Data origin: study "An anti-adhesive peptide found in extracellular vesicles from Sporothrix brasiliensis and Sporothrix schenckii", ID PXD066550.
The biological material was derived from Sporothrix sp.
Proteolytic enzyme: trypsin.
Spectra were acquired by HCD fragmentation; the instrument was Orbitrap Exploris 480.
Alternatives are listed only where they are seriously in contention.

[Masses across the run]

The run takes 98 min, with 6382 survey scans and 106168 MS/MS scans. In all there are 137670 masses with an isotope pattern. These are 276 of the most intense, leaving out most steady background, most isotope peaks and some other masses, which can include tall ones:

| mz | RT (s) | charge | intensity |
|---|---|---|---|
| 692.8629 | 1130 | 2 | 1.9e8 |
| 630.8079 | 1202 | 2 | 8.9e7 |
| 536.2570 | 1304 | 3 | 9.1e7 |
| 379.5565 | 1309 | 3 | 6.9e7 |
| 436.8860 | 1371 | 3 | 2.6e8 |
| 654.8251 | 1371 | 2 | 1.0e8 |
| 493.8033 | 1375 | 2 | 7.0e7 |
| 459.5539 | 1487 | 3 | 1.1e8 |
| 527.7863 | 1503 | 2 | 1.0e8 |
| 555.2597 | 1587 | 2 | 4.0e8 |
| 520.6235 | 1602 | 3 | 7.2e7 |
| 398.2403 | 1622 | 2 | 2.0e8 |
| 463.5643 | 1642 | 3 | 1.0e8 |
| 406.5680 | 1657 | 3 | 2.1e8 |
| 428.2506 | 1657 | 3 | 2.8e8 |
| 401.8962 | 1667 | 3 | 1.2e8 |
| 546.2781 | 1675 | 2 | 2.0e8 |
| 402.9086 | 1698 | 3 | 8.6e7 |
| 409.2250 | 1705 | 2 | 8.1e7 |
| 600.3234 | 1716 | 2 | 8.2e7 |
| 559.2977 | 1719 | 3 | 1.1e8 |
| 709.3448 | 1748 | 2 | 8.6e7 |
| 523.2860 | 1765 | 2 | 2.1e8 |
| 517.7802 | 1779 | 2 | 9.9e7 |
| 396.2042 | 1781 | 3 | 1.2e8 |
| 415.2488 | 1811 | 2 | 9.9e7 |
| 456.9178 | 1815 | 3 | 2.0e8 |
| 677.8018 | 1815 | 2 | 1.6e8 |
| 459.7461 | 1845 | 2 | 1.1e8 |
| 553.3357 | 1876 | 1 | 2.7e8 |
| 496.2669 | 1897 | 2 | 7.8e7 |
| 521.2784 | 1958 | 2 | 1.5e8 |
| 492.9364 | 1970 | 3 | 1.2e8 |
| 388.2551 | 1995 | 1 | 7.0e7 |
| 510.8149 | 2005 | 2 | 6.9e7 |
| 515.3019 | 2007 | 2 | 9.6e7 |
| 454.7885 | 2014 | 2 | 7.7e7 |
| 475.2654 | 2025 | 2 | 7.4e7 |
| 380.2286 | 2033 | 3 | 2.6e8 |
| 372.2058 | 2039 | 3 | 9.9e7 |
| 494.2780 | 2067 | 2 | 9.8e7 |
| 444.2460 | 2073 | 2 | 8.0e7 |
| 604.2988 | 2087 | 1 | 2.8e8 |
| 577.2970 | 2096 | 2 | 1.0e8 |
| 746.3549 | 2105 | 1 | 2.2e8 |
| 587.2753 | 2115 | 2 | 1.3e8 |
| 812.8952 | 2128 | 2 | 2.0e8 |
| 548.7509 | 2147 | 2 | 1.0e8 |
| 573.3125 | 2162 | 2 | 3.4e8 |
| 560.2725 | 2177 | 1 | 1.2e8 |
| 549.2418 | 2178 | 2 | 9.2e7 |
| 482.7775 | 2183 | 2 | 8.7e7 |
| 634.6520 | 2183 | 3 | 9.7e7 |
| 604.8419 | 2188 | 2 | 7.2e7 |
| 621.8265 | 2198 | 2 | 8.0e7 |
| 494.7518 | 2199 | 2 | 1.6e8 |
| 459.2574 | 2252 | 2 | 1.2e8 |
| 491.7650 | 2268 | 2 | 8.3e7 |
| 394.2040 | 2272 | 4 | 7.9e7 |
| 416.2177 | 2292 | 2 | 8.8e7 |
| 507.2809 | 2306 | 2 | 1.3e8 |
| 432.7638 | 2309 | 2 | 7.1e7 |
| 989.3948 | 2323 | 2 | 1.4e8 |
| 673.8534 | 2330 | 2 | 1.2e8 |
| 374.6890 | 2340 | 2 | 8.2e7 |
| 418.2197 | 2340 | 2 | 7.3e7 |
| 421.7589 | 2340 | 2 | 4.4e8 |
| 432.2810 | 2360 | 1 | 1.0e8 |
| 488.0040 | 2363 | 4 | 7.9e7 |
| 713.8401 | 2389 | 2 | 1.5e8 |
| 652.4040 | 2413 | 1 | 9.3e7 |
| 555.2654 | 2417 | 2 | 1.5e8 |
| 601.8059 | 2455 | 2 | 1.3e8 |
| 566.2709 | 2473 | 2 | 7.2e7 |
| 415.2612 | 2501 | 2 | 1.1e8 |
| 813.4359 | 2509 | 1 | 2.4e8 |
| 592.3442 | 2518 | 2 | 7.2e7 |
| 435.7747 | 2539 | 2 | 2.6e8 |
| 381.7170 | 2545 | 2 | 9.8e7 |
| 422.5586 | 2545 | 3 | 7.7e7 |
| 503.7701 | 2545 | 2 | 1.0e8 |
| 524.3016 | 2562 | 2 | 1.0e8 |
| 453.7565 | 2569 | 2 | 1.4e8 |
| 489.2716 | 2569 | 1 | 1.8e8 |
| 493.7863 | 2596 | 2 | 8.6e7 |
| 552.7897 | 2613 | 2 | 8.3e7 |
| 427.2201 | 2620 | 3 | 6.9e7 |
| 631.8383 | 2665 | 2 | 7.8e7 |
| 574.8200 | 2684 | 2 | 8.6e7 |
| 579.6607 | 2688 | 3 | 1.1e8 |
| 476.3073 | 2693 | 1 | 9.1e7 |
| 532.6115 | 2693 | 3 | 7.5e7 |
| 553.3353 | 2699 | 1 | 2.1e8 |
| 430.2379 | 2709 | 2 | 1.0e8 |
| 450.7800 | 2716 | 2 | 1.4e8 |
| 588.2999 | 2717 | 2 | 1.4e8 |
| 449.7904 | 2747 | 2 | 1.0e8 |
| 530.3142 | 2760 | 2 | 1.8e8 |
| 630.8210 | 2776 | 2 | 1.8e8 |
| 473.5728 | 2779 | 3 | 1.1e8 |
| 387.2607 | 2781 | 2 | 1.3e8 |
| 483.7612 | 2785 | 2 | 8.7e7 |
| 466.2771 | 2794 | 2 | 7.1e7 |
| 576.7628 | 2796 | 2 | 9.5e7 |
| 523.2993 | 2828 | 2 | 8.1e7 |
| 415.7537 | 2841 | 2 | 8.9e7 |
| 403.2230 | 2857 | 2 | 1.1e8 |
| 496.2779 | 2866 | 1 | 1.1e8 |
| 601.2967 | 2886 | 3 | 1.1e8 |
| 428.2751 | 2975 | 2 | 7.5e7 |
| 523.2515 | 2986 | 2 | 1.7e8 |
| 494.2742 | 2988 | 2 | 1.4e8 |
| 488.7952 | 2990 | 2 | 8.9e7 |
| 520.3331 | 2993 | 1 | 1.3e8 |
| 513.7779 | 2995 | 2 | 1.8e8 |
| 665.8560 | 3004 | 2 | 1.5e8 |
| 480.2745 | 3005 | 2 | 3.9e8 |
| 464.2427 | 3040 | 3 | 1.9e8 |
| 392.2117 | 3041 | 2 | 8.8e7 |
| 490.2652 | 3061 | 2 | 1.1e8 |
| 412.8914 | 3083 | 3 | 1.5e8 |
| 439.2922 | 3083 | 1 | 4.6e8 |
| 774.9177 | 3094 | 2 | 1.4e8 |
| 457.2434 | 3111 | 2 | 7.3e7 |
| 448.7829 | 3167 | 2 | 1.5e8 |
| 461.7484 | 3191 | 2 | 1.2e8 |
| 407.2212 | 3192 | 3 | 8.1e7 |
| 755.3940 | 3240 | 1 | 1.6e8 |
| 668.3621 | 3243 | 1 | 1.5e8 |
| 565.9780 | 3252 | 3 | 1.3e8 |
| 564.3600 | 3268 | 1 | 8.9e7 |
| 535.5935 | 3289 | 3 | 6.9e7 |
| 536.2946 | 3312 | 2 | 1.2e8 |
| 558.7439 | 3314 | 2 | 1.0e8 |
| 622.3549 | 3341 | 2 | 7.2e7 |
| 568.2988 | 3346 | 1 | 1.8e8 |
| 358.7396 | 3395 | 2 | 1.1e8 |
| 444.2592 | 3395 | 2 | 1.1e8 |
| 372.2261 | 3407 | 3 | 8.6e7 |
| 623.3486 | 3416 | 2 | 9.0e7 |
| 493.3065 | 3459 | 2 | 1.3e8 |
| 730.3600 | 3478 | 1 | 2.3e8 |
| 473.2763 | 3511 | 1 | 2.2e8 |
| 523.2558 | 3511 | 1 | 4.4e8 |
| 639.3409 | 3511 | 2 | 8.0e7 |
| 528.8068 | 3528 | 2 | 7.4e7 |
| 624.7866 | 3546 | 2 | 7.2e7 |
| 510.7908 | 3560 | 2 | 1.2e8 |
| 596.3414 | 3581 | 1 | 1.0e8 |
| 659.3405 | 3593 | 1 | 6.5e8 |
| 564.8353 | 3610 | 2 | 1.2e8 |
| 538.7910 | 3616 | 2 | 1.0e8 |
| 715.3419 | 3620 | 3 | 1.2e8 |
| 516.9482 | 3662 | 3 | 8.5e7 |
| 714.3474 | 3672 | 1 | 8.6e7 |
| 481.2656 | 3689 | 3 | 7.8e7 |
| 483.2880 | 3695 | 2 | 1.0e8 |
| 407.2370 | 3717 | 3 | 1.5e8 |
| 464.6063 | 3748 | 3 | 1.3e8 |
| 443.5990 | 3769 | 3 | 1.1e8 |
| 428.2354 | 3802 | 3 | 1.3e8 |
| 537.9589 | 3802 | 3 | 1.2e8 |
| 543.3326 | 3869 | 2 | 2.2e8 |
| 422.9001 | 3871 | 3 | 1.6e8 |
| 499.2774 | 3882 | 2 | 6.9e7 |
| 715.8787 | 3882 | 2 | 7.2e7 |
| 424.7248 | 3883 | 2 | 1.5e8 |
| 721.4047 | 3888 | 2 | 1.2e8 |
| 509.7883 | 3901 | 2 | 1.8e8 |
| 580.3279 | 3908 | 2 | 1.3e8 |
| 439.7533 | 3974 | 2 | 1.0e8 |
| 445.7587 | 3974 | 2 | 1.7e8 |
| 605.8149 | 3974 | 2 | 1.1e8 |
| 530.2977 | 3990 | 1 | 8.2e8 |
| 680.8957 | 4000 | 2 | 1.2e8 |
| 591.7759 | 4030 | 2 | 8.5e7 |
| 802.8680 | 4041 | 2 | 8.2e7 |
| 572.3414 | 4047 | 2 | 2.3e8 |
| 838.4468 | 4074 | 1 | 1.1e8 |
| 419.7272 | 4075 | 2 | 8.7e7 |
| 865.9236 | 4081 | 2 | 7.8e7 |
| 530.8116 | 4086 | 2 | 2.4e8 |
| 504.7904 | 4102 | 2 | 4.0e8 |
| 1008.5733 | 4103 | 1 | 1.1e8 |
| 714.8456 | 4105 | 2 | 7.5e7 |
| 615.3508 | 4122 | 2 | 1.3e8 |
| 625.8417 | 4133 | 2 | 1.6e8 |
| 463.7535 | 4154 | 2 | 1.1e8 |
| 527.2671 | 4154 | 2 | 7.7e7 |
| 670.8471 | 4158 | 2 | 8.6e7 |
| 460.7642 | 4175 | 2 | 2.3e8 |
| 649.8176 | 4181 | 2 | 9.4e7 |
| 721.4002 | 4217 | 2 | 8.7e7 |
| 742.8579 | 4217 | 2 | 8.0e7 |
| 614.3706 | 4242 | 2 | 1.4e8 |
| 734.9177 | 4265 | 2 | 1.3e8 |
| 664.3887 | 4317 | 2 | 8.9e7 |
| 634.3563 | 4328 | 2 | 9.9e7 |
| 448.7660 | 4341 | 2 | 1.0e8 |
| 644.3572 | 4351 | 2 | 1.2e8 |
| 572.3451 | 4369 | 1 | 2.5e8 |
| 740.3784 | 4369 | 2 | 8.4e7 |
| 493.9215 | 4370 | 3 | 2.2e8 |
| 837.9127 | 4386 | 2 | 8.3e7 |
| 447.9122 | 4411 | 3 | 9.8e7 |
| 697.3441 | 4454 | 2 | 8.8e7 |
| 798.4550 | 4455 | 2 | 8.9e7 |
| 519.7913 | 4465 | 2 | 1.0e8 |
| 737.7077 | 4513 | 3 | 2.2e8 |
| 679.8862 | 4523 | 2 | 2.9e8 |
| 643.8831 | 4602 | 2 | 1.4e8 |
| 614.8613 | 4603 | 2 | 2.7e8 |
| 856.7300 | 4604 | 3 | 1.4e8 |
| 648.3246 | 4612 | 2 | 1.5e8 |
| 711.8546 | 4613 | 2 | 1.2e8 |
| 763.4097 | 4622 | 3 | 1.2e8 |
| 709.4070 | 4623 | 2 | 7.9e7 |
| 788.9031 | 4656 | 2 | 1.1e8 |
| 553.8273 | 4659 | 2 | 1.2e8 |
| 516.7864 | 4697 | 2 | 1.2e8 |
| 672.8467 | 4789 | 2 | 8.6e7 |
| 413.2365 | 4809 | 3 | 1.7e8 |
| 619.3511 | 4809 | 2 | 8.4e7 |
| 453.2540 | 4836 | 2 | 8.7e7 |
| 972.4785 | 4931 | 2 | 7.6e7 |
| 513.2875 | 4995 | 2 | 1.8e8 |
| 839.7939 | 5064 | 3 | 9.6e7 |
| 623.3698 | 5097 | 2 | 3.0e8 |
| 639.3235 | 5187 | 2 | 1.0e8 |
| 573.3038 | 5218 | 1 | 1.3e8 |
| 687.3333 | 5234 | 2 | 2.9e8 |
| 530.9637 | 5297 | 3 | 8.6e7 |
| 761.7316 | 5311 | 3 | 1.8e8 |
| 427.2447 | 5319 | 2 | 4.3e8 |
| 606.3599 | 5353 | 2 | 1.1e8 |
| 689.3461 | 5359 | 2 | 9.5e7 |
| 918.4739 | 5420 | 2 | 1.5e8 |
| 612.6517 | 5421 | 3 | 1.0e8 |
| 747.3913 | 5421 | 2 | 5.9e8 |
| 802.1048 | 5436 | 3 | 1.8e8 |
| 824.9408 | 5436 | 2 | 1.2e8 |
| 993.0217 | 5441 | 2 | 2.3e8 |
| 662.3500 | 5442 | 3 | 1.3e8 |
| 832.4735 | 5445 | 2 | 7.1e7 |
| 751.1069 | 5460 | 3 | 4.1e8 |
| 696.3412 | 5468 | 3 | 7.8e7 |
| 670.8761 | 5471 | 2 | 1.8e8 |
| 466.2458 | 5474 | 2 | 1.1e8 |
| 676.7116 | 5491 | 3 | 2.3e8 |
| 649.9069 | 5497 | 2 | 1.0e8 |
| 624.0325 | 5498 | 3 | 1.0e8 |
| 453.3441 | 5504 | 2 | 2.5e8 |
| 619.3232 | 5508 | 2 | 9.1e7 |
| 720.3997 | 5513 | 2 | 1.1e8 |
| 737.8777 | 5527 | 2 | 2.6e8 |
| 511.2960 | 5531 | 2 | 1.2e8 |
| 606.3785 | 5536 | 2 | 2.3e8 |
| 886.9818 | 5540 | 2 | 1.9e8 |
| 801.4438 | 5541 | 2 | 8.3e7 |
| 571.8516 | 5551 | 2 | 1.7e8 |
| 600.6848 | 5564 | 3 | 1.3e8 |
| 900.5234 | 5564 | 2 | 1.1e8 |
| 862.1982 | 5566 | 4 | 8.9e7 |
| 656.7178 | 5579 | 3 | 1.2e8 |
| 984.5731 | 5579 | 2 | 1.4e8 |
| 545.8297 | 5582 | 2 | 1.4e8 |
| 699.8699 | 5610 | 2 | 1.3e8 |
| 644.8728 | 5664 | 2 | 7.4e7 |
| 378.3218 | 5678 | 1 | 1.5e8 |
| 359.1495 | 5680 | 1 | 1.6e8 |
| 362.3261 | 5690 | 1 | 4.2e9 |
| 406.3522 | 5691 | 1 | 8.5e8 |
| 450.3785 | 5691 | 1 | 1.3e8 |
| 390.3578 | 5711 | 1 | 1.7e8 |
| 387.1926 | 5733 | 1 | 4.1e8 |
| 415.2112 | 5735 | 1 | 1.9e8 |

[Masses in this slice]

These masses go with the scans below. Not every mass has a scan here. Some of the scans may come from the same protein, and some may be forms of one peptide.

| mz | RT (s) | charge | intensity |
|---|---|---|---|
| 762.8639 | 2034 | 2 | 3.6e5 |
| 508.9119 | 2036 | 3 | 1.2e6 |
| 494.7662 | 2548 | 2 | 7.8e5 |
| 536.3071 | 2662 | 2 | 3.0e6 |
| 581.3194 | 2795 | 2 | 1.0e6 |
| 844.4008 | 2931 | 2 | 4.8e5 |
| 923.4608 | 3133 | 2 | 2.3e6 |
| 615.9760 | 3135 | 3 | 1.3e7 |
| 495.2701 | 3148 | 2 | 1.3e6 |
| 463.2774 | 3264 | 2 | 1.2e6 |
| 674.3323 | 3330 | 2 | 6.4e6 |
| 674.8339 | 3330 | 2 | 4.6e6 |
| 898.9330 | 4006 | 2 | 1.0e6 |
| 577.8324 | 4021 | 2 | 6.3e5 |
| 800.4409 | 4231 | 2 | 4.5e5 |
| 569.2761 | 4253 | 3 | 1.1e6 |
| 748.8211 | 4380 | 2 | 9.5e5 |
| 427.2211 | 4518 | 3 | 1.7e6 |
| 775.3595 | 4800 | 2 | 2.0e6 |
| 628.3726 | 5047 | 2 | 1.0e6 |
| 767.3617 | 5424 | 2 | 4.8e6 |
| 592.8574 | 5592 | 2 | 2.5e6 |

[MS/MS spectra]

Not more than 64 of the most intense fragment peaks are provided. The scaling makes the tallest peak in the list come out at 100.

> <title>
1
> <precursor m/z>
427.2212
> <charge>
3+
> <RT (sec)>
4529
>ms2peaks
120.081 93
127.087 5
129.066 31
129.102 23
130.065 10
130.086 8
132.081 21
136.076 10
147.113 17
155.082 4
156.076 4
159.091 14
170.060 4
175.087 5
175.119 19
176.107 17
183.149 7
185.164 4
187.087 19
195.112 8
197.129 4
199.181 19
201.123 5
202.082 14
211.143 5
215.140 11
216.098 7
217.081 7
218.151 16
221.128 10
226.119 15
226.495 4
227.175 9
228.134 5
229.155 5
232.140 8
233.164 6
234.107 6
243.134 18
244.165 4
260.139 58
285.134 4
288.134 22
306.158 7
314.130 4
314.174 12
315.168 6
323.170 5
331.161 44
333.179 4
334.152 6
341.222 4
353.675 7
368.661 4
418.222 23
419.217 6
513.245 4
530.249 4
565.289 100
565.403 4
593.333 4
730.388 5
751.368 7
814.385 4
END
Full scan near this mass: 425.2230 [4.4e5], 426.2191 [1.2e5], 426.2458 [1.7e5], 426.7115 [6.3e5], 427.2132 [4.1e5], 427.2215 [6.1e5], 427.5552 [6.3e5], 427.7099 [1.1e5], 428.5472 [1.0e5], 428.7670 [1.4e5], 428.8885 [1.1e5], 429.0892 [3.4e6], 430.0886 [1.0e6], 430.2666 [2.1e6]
Likeliest peptide: FTGPFHFIDAK [80%]
Source protein: Nuclease S1 (SEUCBS140593_003882, A0ABP0BIG9, Sporothrix eucalyptigena), if the peptide is right
Annotation:
F immonium	120.081
y1-H2O	129.102
b3-H2O	288.134
y1	147.113
y2	218.151
a2	221.128
y1-NH3	130.086
y3-H2O	315.168
y2-NH3	201.123
y6	730.388
internal HFID	513.245
y5	593.333
y3	333.179

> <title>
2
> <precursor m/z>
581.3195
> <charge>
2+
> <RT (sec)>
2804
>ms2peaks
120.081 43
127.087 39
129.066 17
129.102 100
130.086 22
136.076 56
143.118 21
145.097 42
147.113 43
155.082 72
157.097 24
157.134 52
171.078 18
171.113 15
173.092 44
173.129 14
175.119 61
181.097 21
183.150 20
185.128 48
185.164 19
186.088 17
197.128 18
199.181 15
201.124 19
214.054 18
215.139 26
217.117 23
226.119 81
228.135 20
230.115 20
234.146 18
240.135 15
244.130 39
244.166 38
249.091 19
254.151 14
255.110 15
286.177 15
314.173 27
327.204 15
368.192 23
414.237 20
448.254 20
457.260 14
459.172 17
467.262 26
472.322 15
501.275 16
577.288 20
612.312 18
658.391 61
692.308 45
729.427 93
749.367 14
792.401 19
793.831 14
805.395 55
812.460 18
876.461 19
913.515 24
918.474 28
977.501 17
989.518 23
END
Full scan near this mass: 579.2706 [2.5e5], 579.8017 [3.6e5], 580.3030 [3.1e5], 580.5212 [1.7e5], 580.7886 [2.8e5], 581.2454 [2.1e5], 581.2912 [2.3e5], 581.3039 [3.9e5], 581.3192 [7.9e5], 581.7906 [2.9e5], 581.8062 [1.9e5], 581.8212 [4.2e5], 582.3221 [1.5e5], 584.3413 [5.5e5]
Likeliest peptide: IATM[+15.9949]AGEIALR [99%]
Source protein: Homoisocitrate dehydrogenase (LYS12, A0ABP0ARD2, Sporothrix eucalyptigena)
Annotation:
y7	729.427
y6	658.391
y1	175.119
a2	157.134
b2	185.128
internal EIA	314.173
y9-CH4SO	913.515
y8	876.461
y8-CH4SO	812.460
y9	977.501
y4	472.322
b3	286.177

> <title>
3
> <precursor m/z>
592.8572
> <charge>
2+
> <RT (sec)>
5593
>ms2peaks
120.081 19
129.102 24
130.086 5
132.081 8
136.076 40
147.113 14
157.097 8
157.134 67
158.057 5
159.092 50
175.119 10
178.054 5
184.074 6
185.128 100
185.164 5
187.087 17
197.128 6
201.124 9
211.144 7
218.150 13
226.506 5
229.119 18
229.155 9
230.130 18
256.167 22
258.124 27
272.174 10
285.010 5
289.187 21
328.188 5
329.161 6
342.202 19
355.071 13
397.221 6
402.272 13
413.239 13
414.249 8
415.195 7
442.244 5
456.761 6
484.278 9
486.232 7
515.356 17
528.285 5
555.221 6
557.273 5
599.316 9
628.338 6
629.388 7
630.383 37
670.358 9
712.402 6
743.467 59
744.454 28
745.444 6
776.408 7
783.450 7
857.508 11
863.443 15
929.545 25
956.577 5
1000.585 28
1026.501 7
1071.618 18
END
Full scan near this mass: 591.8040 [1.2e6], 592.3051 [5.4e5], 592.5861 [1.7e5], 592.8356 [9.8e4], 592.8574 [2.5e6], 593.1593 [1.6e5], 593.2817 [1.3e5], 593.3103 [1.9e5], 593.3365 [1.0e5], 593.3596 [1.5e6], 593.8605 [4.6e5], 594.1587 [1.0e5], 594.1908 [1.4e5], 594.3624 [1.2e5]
Likeliest peptide: LAAWLDLLAAK [99%]
Source protein: Nuclease S1 (SEUCBS140593_003882, A0ABP0BIG9, Sporothrix eucalyptigena)
Annotation:
b2	185.128
a2	157.134
y7	743.467
W immonium	159.092
y6	630.383
y9	1000.585
internal AW	258.124
y8	929.545
y1-H2O	129.102
b3	256.167
y3	289.187
internal LDL	342.202
y10	1071.618
internal LD	229.119
internal AW-CO	230.130
y5	515.356
y1	147.113
internal DLLA	413.239
y4	402.272
y2	218.150
y2-NH3	201.124
b6	670.358
a4	414.249
b7	783.450
internal AWLD	486.232
internal WLD	415.195
y8-NH3^2+	456.761
internal AAW	329.161
b4	442.244
y1-NH3	130.086
internal WLDL	528.285

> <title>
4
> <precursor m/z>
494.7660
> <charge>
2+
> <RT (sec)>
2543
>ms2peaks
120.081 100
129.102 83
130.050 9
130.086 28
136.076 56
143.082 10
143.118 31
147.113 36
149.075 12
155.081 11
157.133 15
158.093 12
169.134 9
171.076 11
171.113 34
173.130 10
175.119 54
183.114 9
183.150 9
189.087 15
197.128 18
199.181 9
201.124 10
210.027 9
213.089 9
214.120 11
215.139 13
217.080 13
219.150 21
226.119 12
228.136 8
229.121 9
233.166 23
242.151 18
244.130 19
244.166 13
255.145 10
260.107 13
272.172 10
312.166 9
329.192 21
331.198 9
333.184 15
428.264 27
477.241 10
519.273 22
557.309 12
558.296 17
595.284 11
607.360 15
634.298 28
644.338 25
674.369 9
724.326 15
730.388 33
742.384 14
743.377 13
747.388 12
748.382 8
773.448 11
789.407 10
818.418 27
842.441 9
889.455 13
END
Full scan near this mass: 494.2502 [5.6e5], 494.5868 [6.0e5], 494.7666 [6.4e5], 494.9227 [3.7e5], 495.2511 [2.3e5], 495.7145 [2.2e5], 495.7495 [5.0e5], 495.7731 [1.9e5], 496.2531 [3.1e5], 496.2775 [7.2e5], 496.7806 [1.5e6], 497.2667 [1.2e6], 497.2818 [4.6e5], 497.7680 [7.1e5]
Likeliest peptide: VAALDMAAAR [99%]
Source protein: U3 small nucleolar RNA-associated protein 10 (UTP10, A0ABP0BMJ0, Sporothrix eucalyptigena)
Annotation:
y1	175.119
b2	171.113
a2	143.118
y6	634.298
y8	818.418
y5	519.273
b3	242.151
y9	889.455
b8	743.377
y7	747.388
y1-NH3	158.093
internal AAA	214.120

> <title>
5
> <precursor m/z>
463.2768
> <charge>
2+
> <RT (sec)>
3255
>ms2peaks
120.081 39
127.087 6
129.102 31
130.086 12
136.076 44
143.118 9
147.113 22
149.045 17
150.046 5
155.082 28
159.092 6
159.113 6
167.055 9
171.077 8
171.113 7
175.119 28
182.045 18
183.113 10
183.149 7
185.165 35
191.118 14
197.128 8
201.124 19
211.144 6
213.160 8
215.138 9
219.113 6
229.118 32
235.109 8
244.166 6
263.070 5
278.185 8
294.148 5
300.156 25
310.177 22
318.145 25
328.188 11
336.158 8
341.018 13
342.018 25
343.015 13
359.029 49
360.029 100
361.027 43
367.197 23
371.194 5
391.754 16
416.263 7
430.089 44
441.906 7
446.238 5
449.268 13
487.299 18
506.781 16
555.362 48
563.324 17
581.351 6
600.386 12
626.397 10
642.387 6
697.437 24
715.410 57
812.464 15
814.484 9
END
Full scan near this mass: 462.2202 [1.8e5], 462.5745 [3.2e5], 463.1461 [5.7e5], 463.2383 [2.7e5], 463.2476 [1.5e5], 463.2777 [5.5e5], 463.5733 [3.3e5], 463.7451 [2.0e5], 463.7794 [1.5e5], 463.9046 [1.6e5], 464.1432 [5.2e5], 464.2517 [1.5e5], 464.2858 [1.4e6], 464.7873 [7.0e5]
Likeliest peptide: LDAAPLLGR [99%]
Source protein: U3 small nucleolar RNA-associated protein 10 (UTP10, A0ABP0BMJ0, Sporothrix eucalyptigena)
Annotation:
y5	555.362
b2	229.118
y1	175.119
b3	300.156
y7	697.437
a2	201.124
b6-H2O	563.324
y8	812.464
y6	626.397
y5^2+	278.185
b4	371.194

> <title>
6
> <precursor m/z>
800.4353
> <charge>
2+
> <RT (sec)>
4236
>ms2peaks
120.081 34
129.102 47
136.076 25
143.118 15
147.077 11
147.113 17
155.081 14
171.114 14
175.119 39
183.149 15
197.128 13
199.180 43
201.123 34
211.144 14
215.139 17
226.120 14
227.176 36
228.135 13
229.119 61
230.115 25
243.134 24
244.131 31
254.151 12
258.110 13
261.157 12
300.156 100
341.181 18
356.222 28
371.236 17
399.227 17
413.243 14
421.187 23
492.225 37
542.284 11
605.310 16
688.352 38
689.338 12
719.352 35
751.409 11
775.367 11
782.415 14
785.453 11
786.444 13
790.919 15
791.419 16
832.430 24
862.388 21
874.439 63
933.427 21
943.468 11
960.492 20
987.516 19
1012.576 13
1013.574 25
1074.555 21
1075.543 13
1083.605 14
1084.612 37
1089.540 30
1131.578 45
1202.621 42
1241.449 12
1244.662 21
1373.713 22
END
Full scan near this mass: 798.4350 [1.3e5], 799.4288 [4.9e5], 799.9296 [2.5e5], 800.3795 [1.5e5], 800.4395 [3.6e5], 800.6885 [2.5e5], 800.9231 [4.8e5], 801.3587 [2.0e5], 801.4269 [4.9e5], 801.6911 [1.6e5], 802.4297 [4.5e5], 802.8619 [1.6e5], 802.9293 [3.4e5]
Likeliest peptide: IIELGSLGEGAGGAVTR [90%]
Source protein: Protein kinase C signaling pathway involved MAPKK protein (MKK1, A0ABP0BKW7, Sporothrix eucalyptigena)
Annotation:
internal ELG	300.156
y10	874.439
y13	1131.578
a2	199.180
y1	175.119
b2	227.176
b3	356.222
y15	1373.713
y12	1074.555
y14	1244.662
y11	987.516
internal IELG	413.243
internal EGA	258.110
internal GAV	228.135

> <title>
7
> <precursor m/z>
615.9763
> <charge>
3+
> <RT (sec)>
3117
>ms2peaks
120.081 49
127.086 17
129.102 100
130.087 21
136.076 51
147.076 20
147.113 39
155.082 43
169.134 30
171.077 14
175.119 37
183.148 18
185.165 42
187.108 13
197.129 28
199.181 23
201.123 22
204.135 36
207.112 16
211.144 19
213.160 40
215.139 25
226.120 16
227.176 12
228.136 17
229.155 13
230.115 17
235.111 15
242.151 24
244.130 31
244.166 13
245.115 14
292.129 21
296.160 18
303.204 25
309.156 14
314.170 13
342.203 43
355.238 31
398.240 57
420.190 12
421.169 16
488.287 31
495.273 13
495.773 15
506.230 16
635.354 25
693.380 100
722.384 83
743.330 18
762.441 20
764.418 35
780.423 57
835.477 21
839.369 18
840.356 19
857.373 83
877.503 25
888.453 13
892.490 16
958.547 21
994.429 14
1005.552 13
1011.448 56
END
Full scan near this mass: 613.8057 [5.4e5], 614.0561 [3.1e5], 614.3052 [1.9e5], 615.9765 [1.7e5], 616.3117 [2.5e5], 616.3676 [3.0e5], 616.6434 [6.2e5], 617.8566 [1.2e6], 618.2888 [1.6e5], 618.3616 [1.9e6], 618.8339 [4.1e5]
Likeliest peptide: ENVRDENPGISFGQVGK [99%]
Source protein: Non-histone chromosomal protein 6 (NHP6, A0ABP0D248, Sporothrix eucalyptigena)
Annotation:
y1-H2O	129.102
y7	722.384
b7	857.373
b9	1011.448
F immonium	120.081
y1	147.113
y2	204.135
y5	488.287
y3	303.204
y6	635.354
y1-NH3	130.087
internal SFG	292.129
y8	835.477
b7-NH3	840.356
b6	743.330
b7-H2O	839.369
b9^2+	506.230
y9	892.490
y10^2+ M+1	495.773
b9-NH3	994.429
y2-NH3	187.108
y10^2+	495.273
b7-H2O^2+	420.190

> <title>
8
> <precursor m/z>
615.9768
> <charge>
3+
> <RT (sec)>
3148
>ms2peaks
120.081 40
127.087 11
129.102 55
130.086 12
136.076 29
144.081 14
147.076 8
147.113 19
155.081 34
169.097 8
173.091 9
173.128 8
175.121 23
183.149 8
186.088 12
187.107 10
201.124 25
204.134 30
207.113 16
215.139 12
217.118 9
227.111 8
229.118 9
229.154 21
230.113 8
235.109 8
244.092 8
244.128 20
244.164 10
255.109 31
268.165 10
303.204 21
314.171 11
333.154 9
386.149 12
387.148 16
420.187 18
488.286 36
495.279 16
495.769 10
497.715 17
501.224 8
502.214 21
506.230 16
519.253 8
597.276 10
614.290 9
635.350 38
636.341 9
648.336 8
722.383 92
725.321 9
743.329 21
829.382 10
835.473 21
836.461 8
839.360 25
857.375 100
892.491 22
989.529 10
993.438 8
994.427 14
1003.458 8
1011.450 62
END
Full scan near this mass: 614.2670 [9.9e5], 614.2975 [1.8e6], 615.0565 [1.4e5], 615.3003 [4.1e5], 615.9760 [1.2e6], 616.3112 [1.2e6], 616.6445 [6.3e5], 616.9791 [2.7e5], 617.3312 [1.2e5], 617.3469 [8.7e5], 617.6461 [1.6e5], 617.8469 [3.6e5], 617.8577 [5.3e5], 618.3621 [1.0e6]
Same precursor as scan 7. The peaks in common include that scan's y2, y3, y5, y6, y7, y8, y9 and y10^2+.
Likeliest peptide: ENVRDENPGISFGQVGK [99%]
Source protein: Non-histone chromosomal protein 6 (NHP6, A0ABP0D248, Sporothrix eucalyptigena)
Annotation:
b7	857.375
y7	722.383
b9	1011.450
y1-H2O	129.102
F immonium	120.081
y6	635.350
y5	488.286
internal PG	155.081
y2	204.134
internal IS	201.124
b7-H2O	839.360
y9	892.491
y3	303.204
y8	835.473
b6	743.329
y1	147.113
b7-H2O^2+	420.187
b9-NH3^2+	497.715
y10^2+	495.279
b9^2+	506.230
internal SF-CO	207.113
b9-NH3	994.427
y1-NH3	130.086
internal GQ	186.088
internal PG-CO	127.087
a7	829.382
y2-NH3	187.107
y10	989.529
internal PGI	268.165
b11-H2O^2+	597.276
b6-H2O	725.321
internal FGQ	333.154
b5	614.290
internal IS-CO	173.128
internal SF	235.109
b9-H2O	993.438
b2	244.092

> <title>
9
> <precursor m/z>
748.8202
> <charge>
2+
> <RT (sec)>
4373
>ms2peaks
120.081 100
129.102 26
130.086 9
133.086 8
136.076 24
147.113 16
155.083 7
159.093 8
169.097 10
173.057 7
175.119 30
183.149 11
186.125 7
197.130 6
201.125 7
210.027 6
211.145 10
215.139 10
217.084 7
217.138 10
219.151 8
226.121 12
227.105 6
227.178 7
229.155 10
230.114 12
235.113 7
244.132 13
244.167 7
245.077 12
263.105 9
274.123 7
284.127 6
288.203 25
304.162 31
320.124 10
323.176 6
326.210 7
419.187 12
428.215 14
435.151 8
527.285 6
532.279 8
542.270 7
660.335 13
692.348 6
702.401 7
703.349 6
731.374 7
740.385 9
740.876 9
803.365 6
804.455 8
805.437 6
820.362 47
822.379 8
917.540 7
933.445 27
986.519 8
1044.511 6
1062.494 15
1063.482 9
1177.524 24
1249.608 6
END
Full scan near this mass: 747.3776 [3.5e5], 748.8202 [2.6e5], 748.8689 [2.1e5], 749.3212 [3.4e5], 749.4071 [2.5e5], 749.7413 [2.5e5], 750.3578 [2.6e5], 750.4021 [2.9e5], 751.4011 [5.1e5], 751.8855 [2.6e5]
Likeliest peptide: DGFDELC[+57.0215]QLDER [99%]
Source protein: U3 small nucleolar RNA-associated protein 10 (UTP10, A0ABP0BMJ0, Sporothrix eucalyptigena)
Annotation:
F immonium	120.081
y6	820.362
y2	304.162
y1	175.119
y7	933.445
y9	1177.524
y8	1062.494
y5	660.335
internal DE	245.077
y3	419.187
b3	320.124
internal FD	263.105
b4	435.151
y4	532.279
b2	173.057
internal DE-CO	217.084
internal LC[+57.0215]	274.123

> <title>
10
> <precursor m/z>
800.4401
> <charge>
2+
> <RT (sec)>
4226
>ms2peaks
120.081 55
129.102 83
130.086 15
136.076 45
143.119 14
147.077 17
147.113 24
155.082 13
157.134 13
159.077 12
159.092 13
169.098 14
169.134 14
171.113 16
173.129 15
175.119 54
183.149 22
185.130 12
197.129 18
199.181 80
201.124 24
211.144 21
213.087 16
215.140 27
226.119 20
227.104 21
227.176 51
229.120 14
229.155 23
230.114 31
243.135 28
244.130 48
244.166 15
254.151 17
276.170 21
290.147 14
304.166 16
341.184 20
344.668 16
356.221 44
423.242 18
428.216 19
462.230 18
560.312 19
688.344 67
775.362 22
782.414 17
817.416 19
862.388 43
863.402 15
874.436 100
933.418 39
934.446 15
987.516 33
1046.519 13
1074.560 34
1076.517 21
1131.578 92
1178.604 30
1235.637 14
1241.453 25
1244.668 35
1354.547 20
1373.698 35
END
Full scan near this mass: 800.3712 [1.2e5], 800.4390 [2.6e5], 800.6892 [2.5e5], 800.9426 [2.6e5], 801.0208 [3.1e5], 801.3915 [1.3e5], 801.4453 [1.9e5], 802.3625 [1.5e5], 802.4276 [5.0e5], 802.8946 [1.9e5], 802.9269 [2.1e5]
Same precursor as scan 6 and at about the same time. The peaks in common include scan 6's b3, y1, y10, y11, y12, y13, y14 and y15.
Likeliest peptide: IIELGSLGEGAGGAVTR [99%]
Source protein: Protein kinase C signaling pathway involved MAPKK protein (MKK1, A0ABP0BKW7, Sporothrix eucalyptigena)
Annotation:
y10	874.436
y13	1131.578
a2	199.181
y1	175.119
b2	227.176
b3	356.221
y14	1244.668
y15	1373.698
y12	1074.560
y11	987.516
y2	276.170
y9	817.416
y6	560.312

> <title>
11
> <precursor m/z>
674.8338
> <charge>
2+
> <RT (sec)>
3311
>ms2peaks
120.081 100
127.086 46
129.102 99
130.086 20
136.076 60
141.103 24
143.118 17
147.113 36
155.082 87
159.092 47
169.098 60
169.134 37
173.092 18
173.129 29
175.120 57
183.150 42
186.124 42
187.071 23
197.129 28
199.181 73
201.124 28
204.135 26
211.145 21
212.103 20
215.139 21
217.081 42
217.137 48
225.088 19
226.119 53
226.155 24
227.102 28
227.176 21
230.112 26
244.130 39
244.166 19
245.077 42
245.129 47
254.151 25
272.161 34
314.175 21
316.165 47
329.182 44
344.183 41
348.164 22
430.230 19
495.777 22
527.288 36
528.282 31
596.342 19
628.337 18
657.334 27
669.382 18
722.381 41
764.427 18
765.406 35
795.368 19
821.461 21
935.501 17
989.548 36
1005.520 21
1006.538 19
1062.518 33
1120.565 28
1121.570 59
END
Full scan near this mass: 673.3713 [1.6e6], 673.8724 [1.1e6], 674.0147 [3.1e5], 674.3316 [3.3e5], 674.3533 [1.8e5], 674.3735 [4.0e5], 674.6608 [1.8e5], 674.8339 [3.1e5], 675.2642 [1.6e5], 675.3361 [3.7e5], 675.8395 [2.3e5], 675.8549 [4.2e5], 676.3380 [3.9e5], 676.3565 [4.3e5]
Likeliest peptide: DENPGISFGQVGK isolated at M+1 [85%]
Source protein: Non-histone chromosomal protein 6 (NHP6, A0ABP0D248, Sporothrix eucalyptigena)
Annotation:
F immonium	120.081
y1-H2O	129.102
a2	217.081
y2-H2O	186.124
b2	245.077
y7	722.381
y10	989.548
y1	147.113
y2	204.135
y1-NH3	130.086

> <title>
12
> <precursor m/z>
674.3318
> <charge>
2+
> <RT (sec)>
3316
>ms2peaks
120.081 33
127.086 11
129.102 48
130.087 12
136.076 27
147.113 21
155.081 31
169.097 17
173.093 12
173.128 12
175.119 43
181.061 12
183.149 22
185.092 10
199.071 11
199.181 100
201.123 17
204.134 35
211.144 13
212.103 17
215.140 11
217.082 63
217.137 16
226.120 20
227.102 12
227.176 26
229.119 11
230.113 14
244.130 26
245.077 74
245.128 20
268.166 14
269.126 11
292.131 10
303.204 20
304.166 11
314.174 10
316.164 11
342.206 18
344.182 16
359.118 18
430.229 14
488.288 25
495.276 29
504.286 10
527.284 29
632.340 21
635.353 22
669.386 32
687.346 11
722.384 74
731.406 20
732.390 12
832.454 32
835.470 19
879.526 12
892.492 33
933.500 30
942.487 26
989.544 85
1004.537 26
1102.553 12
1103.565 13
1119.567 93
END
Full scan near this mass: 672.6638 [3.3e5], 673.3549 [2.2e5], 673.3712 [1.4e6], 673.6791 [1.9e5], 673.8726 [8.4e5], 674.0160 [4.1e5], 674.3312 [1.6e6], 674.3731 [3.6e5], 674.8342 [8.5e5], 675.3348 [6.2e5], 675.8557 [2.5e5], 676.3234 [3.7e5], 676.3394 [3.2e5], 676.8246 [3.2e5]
Relative to scan 7, this peptide measures about 498.26 Da lighter. The peaks in common include that scan's y2, y3, y5, y6, y7, y8, y9 and y10^2+. Shifted by that mass: that scan's b6 to 245.077 (b2 here), b7 to 359.118 (b3 here).
Likeliest peptide: DENPGISFGQVGK [99%]
Source protein: Non-histone chromosomal protein 6 (NHP6, A0ABP0D248, Sporothrix eucalyptigena)
Annotation:
y10	989.544
b2	245.077
y7	722.384
a2	217.082
y1-H2O	129.102
y2	204.134
F immonium	120.081
y9	892.492
y10^2+	495.276
y5	488.288
y6	635.353
y1	147.113
y3	303.204
y8	835.470
b3	359.118
internal PGI	268.166
y1-NH3	130.087
internal NPG	269.126
internal SFG	292.131
Looks chimeric with: IIDATTVQSIER (2+, m/z 673.37): y1 175.119, b2 227.176, b3 342.206, y5 632.340, y6 731.406, y7 832.454, y8 933.500, y9 1004.537, y10 1119.567

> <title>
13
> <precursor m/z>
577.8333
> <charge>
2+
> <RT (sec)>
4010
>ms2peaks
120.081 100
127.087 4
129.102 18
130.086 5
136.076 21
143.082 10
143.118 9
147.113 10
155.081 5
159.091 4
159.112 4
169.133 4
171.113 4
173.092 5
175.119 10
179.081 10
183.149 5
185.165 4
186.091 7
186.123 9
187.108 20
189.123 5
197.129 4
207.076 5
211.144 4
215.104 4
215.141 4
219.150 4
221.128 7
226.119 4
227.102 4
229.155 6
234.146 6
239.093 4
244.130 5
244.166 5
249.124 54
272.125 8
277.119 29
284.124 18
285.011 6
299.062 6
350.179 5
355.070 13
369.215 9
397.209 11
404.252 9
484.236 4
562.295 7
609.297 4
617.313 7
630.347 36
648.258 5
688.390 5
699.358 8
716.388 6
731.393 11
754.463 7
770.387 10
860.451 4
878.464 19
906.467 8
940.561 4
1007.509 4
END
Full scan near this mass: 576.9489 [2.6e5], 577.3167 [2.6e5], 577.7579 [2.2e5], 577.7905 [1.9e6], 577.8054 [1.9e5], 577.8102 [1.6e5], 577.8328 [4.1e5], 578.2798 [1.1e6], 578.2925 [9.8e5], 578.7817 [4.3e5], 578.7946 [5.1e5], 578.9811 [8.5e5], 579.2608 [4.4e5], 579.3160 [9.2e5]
Likeliest peptide: DVSVFILHPK [90%]
Source protein: threonine synthase (SEUCBS140593_004479, A0ABP0BNI2, Sporothrix eucalyptigena)
Annotation:
F immonium	120.081
a2	187.108
b3-H2O	284.124
y1-H2O	129.102
y1	147.113
y6-NH3^2+	369.215
y6	754.463
y2	244.166
y1-NH3	130.086
b2	215.104
y8	940.561

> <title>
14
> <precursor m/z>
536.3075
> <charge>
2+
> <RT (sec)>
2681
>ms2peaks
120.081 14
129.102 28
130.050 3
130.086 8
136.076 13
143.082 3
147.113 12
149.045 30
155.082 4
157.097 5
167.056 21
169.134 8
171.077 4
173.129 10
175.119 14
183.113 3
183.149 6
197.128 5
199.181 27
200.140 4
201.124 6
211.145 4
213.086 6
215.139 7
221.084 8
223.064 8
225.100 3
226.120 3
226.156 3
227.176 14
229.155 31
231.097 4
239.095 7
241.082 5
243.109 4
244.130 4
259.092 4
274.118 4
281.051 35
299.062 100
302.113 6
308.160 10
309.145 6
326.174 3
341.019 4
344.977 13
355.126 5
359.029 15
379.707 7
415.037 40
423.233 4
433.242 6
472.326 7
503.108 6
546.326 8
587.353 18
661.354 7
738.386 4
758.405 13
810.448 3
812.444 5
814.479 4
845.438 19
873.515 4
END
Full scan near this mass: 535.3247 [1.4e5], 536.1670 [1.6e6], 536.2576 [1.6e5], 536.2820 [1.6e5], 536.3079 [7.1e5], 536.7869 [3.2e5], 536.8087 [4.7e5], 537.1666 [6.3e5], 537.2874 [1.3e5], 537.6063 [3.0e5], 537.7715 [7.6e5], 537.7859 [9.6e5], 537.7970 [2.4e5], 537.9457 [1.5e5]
Likeliest peptide: LLSPDLGGTAK [99%]
Source protein: Homoisocitrate dehydrogenase (LYS12, A0ABP0ARD2, Sporothrix eucalyptigena)
Annotation:
y1-H2O	129.102
a2	199.181
y9	845.438
b2	227.176
y8	758.405
y1	147.113
y1-NH3	130.086
y6	546.326
y8^2+	379.707
y7	661.354
y2-NH3	201.124
y5	433.242
y2-H2O	200.140

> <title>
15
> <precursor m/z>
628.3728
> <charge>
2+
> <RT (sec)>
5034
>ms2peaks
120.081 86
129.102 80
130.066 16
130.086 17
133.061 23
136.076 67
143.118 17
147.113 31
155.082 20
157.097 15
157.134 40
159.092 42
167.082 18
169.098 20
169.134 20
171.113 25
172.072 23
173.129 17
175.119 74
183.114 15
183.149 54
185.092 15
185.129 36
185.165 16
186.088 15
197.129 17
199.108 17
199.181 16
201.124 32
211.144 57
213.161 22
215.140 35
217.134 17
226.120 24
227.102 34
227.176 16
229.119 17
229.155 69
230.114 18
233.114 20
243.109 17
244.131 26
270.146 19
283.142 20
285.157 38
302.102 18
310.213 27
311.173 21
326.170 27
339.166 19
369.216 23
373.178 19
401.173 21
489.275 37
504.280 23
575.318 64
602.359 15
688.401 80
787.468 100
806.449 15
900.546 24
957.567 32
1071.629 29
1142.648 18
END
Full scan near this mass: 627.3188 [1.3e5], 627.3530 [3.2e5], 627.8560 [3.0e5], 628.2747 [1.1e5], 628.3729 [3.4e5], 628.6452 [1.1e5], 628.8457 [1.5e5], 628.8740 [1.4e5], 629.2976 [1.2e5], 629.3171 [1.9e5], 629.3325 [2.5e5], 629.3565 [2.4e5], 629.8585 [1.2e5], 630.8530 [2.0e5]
Likeliest peptide: LANGLVLALTDR [99%]
Source protein: U3 small nucleolar RNA-associated protein 10 (UTP10, A0ABP0BMJ0, Sporothrix eucalyptigena)
Annotation:
y7	787.468
y6	688.401
y1	175.119
y5	575.318
a2	157.134
internal NGL	285.157
b2	185.129
y9	957.567
y10	1071.629
y8	900.546
y4	504.280
y3-H2O	373.178
b4-NH3	339.166
y11	1142.648
internal ANG	243.109

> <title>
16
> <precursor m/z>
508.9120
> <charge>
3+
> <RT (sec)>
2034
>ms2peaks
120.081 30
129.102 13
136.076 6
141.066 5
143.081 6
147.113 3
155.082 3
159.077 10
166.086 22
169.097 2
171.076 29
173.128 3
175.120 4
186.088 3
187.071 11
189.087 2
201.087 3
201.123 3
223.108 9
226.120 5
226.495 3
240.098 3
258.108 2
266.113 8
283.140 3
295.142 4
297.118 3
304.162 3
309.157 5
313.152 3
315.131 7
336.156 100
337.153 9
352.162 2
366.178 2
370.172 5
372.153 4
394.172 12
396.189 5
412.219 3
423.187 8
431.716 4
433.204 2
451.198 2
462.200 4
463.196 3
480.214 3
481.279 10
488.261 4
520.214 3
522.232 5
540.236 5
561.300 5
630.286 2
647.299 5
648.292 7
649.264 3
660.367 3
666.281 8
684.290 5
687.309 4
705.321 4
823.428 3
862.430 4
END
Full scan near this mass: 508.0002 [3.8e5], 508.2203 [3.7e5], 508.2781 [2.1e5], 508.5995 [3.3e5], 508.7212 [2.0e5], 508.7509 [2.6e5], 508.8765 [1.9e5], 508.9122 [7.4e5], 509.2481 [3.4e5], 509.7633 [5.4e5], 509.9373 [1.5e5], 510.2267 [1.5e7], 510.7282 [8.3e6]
Likeliest peptide: ENTEDLYVKEER [90%]
Source protein: Homoisocitrate dehydrogenase (LYS12, A0ABP0ARD2, Sporothrix eucalyptigena)
Annotation:
Y immonium	136.076
b6-H2O	684.290
y4	561.300
y1	175.120
y5	660.367
y6^2+	412.219
y6	823.428
y2	304.162
y3	433.204

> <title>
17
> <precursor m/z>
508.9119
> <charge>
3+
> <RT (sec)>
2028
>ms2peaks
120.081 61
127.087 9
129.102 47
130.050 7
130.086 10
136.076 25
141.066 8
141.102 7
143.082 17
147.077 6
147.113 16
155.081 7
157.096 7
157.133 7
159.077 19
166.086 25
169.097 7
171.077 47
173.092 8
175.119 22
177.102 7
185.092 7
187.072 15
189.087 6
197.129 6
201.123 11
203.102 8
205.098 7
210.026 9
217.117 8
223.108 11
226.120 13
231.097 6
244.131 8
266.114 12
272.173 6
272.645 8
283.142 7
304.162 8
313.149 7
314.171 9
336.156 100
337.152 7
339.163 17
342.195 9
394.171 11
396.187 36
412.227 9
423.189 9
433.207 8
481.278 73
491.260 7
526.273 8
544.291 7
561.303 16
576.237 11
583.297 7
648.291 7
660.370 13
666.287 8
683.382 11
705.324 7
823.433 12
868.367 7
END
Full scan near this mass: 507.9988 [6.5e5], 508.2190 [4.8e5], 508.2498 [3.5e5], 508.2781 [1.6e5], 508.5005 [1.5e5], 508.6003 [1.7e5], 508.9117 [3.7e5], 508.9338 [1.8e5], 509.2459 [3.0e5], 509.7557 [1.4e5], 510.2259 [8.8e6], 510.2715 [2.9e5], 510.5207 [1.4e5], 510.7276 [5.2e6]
The same precursor as scan 16 and at about the same time. Recurring here: scan 16's y1, y2, y3, y4, y5 and y6.
Likeliest peptide: ENTEDLYVKEER [90%]
Source protein: Homoisocitrate dehydrogenase (LYS12, A0ABP0ARD2, Sporothrix eucalyptigena)
Annotation:
Y immonium	136.076
y1	175.119
y4	561.303
y5	660.370
y6	823.433
y3	433.207
y4-NH3^2+	272.645
y8^2+	526.273
y2	304.162

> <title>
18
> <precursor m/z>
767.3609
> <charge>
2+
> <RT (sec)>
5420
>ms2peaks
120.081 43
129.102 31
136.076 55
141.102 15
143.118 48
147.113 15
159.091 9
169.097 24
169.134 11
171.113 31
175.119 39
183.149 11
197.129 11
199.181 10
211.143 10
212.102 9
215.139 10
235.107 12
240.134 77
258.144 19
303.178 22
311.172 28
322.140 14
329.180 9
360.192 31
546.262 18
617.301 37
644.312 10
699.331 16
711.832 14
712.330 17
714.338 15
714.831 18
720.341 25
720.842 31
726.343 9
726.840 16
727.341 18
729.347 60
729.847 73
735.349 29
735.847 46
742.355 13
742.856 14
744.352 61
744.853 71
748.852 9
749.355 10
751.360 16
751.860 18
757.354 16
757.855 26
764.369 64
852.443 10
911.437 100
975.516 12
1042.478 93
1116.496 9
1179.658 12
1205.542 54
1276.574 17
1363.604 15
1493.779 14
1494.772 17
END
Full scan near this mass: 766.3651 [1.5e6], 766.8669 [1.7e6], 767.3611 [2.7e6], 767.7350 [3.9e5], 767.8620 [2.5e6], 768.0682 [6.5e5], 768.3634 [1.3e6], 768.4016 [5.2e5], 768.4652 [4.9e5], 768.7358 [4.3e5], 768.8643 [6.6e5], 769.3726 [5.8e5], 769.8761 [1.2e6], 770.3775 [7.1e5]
Likeliest peptide: GLSAYMFFANEQR [99%]
Source protein: Non-histone chromosomal protein 6 (NHP6, A0ABP0D248, Sporothrix eucalyptigena)
Annotation:
y7	911.437
y8	1042.478
b3-H2O	240.134
y12-H2O^2+	729.847
y6	764.369
Y immonium	136.076
y9	1205.542
a2	143.118
F immonium	120.081
y1	175.119
y5	617.301
b2	171.113
b4-H2O	311.172
y2	303.178
b3	258.144
y4	546.262
y10	1276.574
y11	1363.604
internal SAY	322.140
internal AY	235.107
b4	329.180

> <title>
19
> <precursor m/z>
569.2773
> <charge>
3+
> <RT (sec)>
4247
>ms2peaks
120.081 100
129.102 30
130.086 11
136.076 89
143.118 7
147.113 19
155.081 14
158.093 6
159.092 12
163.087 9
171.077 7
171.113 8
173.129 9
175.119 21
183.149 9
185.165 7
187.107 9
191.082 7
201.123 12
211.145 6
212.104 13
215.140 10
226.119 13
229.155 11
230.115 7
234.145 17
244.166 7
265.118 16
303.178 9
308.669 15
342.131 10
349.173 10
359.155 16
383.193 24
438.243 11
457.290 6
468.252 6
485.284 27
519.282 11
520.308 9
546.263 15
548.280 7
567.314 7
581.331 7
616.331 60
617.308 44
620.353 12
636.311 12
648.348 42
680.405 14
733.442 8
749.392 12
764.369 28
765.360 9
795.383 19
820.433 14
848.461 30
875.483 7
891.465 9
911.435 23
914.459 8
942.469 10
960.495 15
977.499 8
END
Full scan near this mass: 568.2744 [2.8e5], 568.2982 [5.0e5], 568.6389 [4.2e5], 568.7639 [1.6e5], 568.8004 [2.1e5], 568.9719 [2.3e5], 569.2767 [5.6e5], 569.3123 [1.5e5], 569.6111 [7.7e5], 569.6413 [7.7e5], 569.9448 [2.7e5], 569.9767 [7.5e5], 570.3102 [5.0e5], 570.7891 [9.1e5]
Relative to scan 18, the neutral mass is about 172.10 Da heavier. Shared peaks include that scan's y1, y2, y4, y6 and y7.
Likeliest peptide: RGLSAYM[+15.9949]FFANEQR [99%]
Source protein: Non-histone chromosomal protein 6 (NHP6, A0ABP0D248, Sporothrix eucalyptigena)
Annotation:
F immonium	120.081
Y immonium	136.076
b6	648.348
y6	764.369
b5	485.284
y7	911.435
y1	175.119
b7	795.383
y4	546.263
internal LS	201.123
a6	620.353
y2	303.178
internal LS-CO	173.129
internal GL	171.113
internal GL-CO	143.118
b5-NH3	468.252
y1-NH3	158.093
a5	457.290
Looks chimeric with: GNEVHVLAASLPGIDSK (3+, m/z 569.64): y1 147.113, y2 234.145, y3 349.173, y5 519.282, y6 616.331, b6 636.311, b7 749.392, b8 820.433, b9 891.465

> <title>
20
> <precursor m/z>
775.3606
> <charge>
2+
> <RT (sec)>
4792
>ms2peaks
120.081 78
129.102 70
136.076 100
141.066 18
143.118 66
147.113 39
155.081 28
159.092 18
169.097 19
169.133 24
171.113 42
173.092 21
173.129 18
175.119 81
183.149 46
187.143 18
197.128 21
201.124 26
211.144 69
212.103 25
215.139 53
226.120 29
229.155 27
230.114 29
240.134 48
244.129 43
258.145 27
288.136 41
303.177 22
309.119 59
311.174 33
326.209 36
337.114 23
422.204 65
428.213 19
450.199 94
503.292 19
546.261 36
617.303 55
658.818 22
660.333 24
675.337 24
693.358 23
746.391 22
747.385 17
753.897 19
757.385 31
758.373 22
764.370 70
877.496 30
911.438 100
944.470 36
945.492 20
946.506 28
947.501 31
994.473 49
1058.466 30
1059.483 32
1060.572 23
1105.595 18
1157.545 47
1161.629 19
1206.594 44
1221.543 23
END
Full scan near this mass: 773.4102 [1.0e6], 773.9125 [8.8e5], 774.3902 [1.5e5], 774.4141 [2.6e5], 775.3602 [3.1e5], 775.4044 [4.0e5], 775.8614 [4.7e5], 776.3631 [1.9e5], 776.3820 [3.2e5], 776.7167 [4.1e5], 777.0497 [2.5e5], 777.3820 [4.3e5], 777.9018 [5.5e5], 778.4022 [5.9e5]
Compared with scan 18, the neutral mass is about 16.00 Da heavier. Shared peaks include scan 18's b2, b3, y1, y2, y4, y5, y6 and y7. Moved by the same mass: scan 18's y8 to 1058.466, y9 to 1221.543.
Likeliest peptide: GLSAYM[+15.9949]FFANEQR [99%]
Source protein: Non-histone chromosomal protein 6 (NHP6, A0ABP0D248, Sporothrix eucalyptigena)
Annotation:
Y immonium	136.076
y7	911.438
y1	175.119
F immonium	120.081
y6	764.370
a2	143.118
y5	617.303
y8-CH4SO	994.473
b3-H2O	240.134
y9-CH4SO	1157.545
b2	171.113
y4	546.261
b4-H2O	311.174
y8	1058.466
b3	258.145
y9	1221.543
y2	303.177

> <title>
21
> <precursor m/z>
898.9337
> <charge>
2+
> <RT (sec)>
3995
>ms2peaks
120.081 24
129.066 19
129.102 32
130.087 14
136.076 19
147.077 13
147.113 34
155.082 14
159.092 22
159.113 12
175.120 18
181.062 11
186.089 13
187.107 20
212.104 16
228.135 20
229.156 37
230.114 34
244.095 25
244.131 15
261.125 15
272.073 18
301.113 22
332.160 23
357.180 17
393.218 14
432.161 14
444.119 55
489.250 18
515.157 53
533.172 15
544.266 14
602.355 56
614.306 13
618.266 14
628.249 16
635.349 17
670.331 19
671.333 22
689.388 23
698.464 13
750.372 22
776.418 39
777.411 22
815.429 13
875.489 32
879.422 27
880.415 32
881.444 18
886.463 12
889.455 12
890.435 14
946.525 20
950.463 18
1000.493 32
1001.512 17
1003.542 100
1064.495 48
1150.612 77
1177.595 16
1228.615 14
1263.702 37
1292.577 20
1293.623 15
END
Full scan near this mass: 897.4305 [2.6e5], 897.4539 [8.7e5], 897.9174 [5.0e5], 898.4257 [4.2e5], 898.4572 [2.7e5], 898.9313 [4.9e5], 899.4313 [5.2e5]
Likeliest peptide: EC[+57.0215]DGALFGAVSSPSTAVK isolated at M+1 [99%]
Source protein: Homoisocitrate dehydrogenase (LYS12, A0ABP0ARD2, Sporothrix eucalyptigena)
Annotation:
y11	1003.542
y12	1150.612
y6	602.355
b4-H2O	444.119
b5-H2O	515.157
y8	776.418
y2-NH3	229.156
y13	1263.702
y1	147.113
y9	875.489
y1-H2O	129.102
internal DGA	244.095
F immonium	120.081
y7	689.388
internal VS	187.107
internal GAV	228.135
y10	946.525
internal GA	129.066
b2-H2O	272.073
internal DGAL	357.180
b6-H2O	628.249
b5	533.172
y1-NH3	130.087
internal VS-CO	159.113

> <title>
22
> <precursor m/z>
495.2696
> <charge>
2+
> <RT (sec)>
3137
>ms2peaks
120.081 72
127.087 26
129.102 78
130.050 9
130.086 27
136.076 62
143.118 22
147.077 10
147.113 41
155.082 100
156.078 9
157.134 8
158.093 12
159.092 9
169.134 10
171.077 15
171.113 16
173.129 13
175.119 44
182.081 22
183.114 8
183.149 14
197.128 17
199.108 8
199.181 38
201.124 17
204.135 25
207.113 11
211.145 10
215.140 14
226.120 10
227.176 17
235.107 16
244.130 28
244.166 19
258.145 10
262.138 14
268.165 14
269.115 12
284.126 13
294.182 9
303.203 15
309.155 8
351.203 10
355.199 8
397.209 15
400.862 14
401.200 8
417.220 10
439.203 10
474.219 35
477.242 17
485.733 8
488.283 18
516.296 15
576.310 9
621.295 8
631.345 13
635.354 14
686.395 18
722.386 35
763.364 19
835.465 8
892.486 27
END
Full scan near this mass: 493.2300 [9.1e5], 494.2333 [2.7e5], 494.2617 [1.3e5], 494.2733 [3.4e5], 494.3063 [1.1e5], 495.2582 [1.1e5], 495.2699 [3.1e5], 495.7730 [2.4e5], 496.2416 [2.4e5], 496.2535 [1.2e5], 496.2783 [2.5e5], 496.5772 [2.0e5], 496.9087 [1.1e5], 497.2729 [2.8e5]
Compared with scan 12, this peptide measures about 358.12 Da lighter. The peaks in common include scan 12's y1, y2, y3, y5, y6, y7, y8 and y9.
Likeliest peptide: PGISFGQVGK [90%]
Source protein: Non-histone chromosomal protein 6 (NHP6, A0ABP0D248, Sporothrix eucalyptigena)
Annotation:
b2	155.082
y1-H2O	129.102
F immonium	120.081
y1	147.113
y7	722.386
y9	892.486
y1-NH3	130.086
a2	127.087
y2	204.135
y5	488.283
y3	303.203
b3	268.165
y6	635.354
internal GIS	258.145
y8	835.465
b4	355.199

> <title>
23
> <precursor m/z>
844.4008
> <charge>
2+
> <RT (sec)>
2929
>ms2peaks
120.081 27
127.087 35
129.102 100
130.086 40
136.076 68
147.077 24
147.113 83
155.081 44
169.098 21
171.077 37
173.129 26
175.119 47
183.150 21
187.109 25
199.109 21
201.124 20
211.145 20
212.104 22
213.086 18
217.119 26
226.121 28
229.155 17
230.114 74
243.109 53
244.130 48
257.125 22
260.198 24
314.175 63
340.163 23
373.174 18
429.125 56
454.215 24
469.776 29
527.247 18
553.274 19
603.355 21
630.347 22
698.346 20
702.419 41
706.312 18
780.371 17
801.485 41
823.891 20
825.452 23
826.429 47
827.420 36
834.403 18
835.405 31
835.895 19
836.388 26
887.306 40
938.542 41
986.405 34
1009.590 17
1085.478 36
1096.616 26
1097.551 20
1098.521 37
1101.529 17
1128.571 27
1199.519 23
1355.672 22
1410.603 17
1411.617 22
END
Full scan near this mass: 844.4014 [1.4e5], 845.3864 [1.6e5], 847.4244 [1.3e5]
Likeliest peptide: [-17.0265]-QSDDYSAHVVNQTIK [99%]
Source protein: U3 small nucleolar RNA-associated protein 10 (UTP10, A0ABP0BMJ0, Sporothrix eucalyptigena)
Annotation:
y1-H2O	129.102
y1	147.113
Y immonium	136.076
b4	429.125
y6	702.419
y8	938.542
y7	801.485
b8	887.306
y1-NH3	130.086
a2	171.077
precursor-H2O^2+	835.405
y8^2+	469.776
y10	1096.616
y2	260.198
b11	1199.519
b13-H2O M+1	1411.617
y11^2+	630.347
y5	603.355
precursor-NH3^2+	835.895
y14-NH3^2+	780.371
b13-H2O	1410.603
y9	1009.590

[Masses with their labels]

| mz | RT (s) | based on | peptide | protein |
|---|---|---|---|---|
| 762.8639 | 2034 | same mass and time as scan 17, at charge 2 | ENTEDLYVKEER | LYS12 |
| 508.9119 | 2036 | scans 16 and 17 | ENTEDLYVKEER | LYS12 |
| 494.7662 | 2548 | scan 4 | VAALDMAAAR | UTP10 |
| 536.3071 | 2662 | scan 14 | LLSPDLGGTAK | LYS12 |
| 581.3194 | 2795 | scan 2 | IATM[+15.9949]AGEIALR | LYS12 |
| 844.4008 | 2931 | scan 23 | [-17.0265]-QSDDYSAHVVNQTIK | UTP10 |
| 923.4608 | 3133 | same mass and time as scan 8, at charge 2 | ENVRDENPGISFGQVGK | NHP6 |
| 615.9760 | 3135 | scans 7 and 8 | ENVRDENPGISFGQVGK | NHP6 |
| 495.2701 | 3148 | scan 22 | PGISFGQVGK | NHP6 |
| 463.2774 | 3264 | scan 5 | LDAAPLLGR | UTP10 |
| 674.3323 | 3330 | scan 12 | DENPGISFGQVGK | NHP6 |
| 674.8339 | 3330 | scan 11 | DENPGISFGQVGK isolated at M+1 | NHP6 |
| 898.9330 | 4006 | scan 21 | EC[+57.0215]DGALFGAVSSPSTAVK isolated at M+1 | LYS12 |
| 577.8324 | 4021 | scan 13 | DVSVFILHPK | threonine synthase (A0ABP0BNI2) |
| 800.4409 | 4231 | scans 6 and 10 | IIELGSLGEGAGGAVTR | MKK1 |
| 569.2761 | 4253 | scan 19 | RGLSAYM[+15.9949]FFANEQR | NHP6 |
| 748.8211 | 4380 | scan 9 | DGFDELC[+57.0215]QLDER | UTP10 |
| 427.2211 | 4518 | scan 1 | FTGPFHFIDAK (uncertain) | Nuclease S1 (A0ABP0BIG9), if the peptide is right |
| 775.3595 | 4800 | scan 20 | GLSAYM[+15.9949]FFANEQR | NHP6 |
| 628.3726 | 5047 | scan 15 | LANGLVLALTDR | UTP10 |
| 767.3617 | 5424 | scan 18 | GLSAYMFFANEQR | NHP6 |
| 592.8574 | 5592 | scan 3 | LAAWLDLLAAK | Nuclease S1 (A0ABP0BIG9) |

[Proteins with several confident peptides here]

- Scans 2, 14, 16, 17 and 21: 4 peptides of Homoisocitrate dehydrogenase (LYS12, A0ABP0ARD2, Sporothrix eucalyptigena). These scans cover residues 70-87, 127-138, 165-175 and 342-352 of its 364 residues.
- Scans 4, 5, 9, 15 and 23: 5 peptides of U3 small nucleolar RNA-associated protein 10 (UTP10, A0ABP0BMJ0, Sporothrix eucalyptigena). These scans cover residues 54-65, 353-364, 540-548, 575-584 and 1055-1069 of its 1862 residues.
- Scans 7, 8, 11, 12, 18, 19, 20 and 22: 5 peptides of Non-histone chromosomal protein 6 (NHP6, A0ABP0D248, Sporothrix eucalyptigena). These scans cover residues 26-56 of its 93 residues.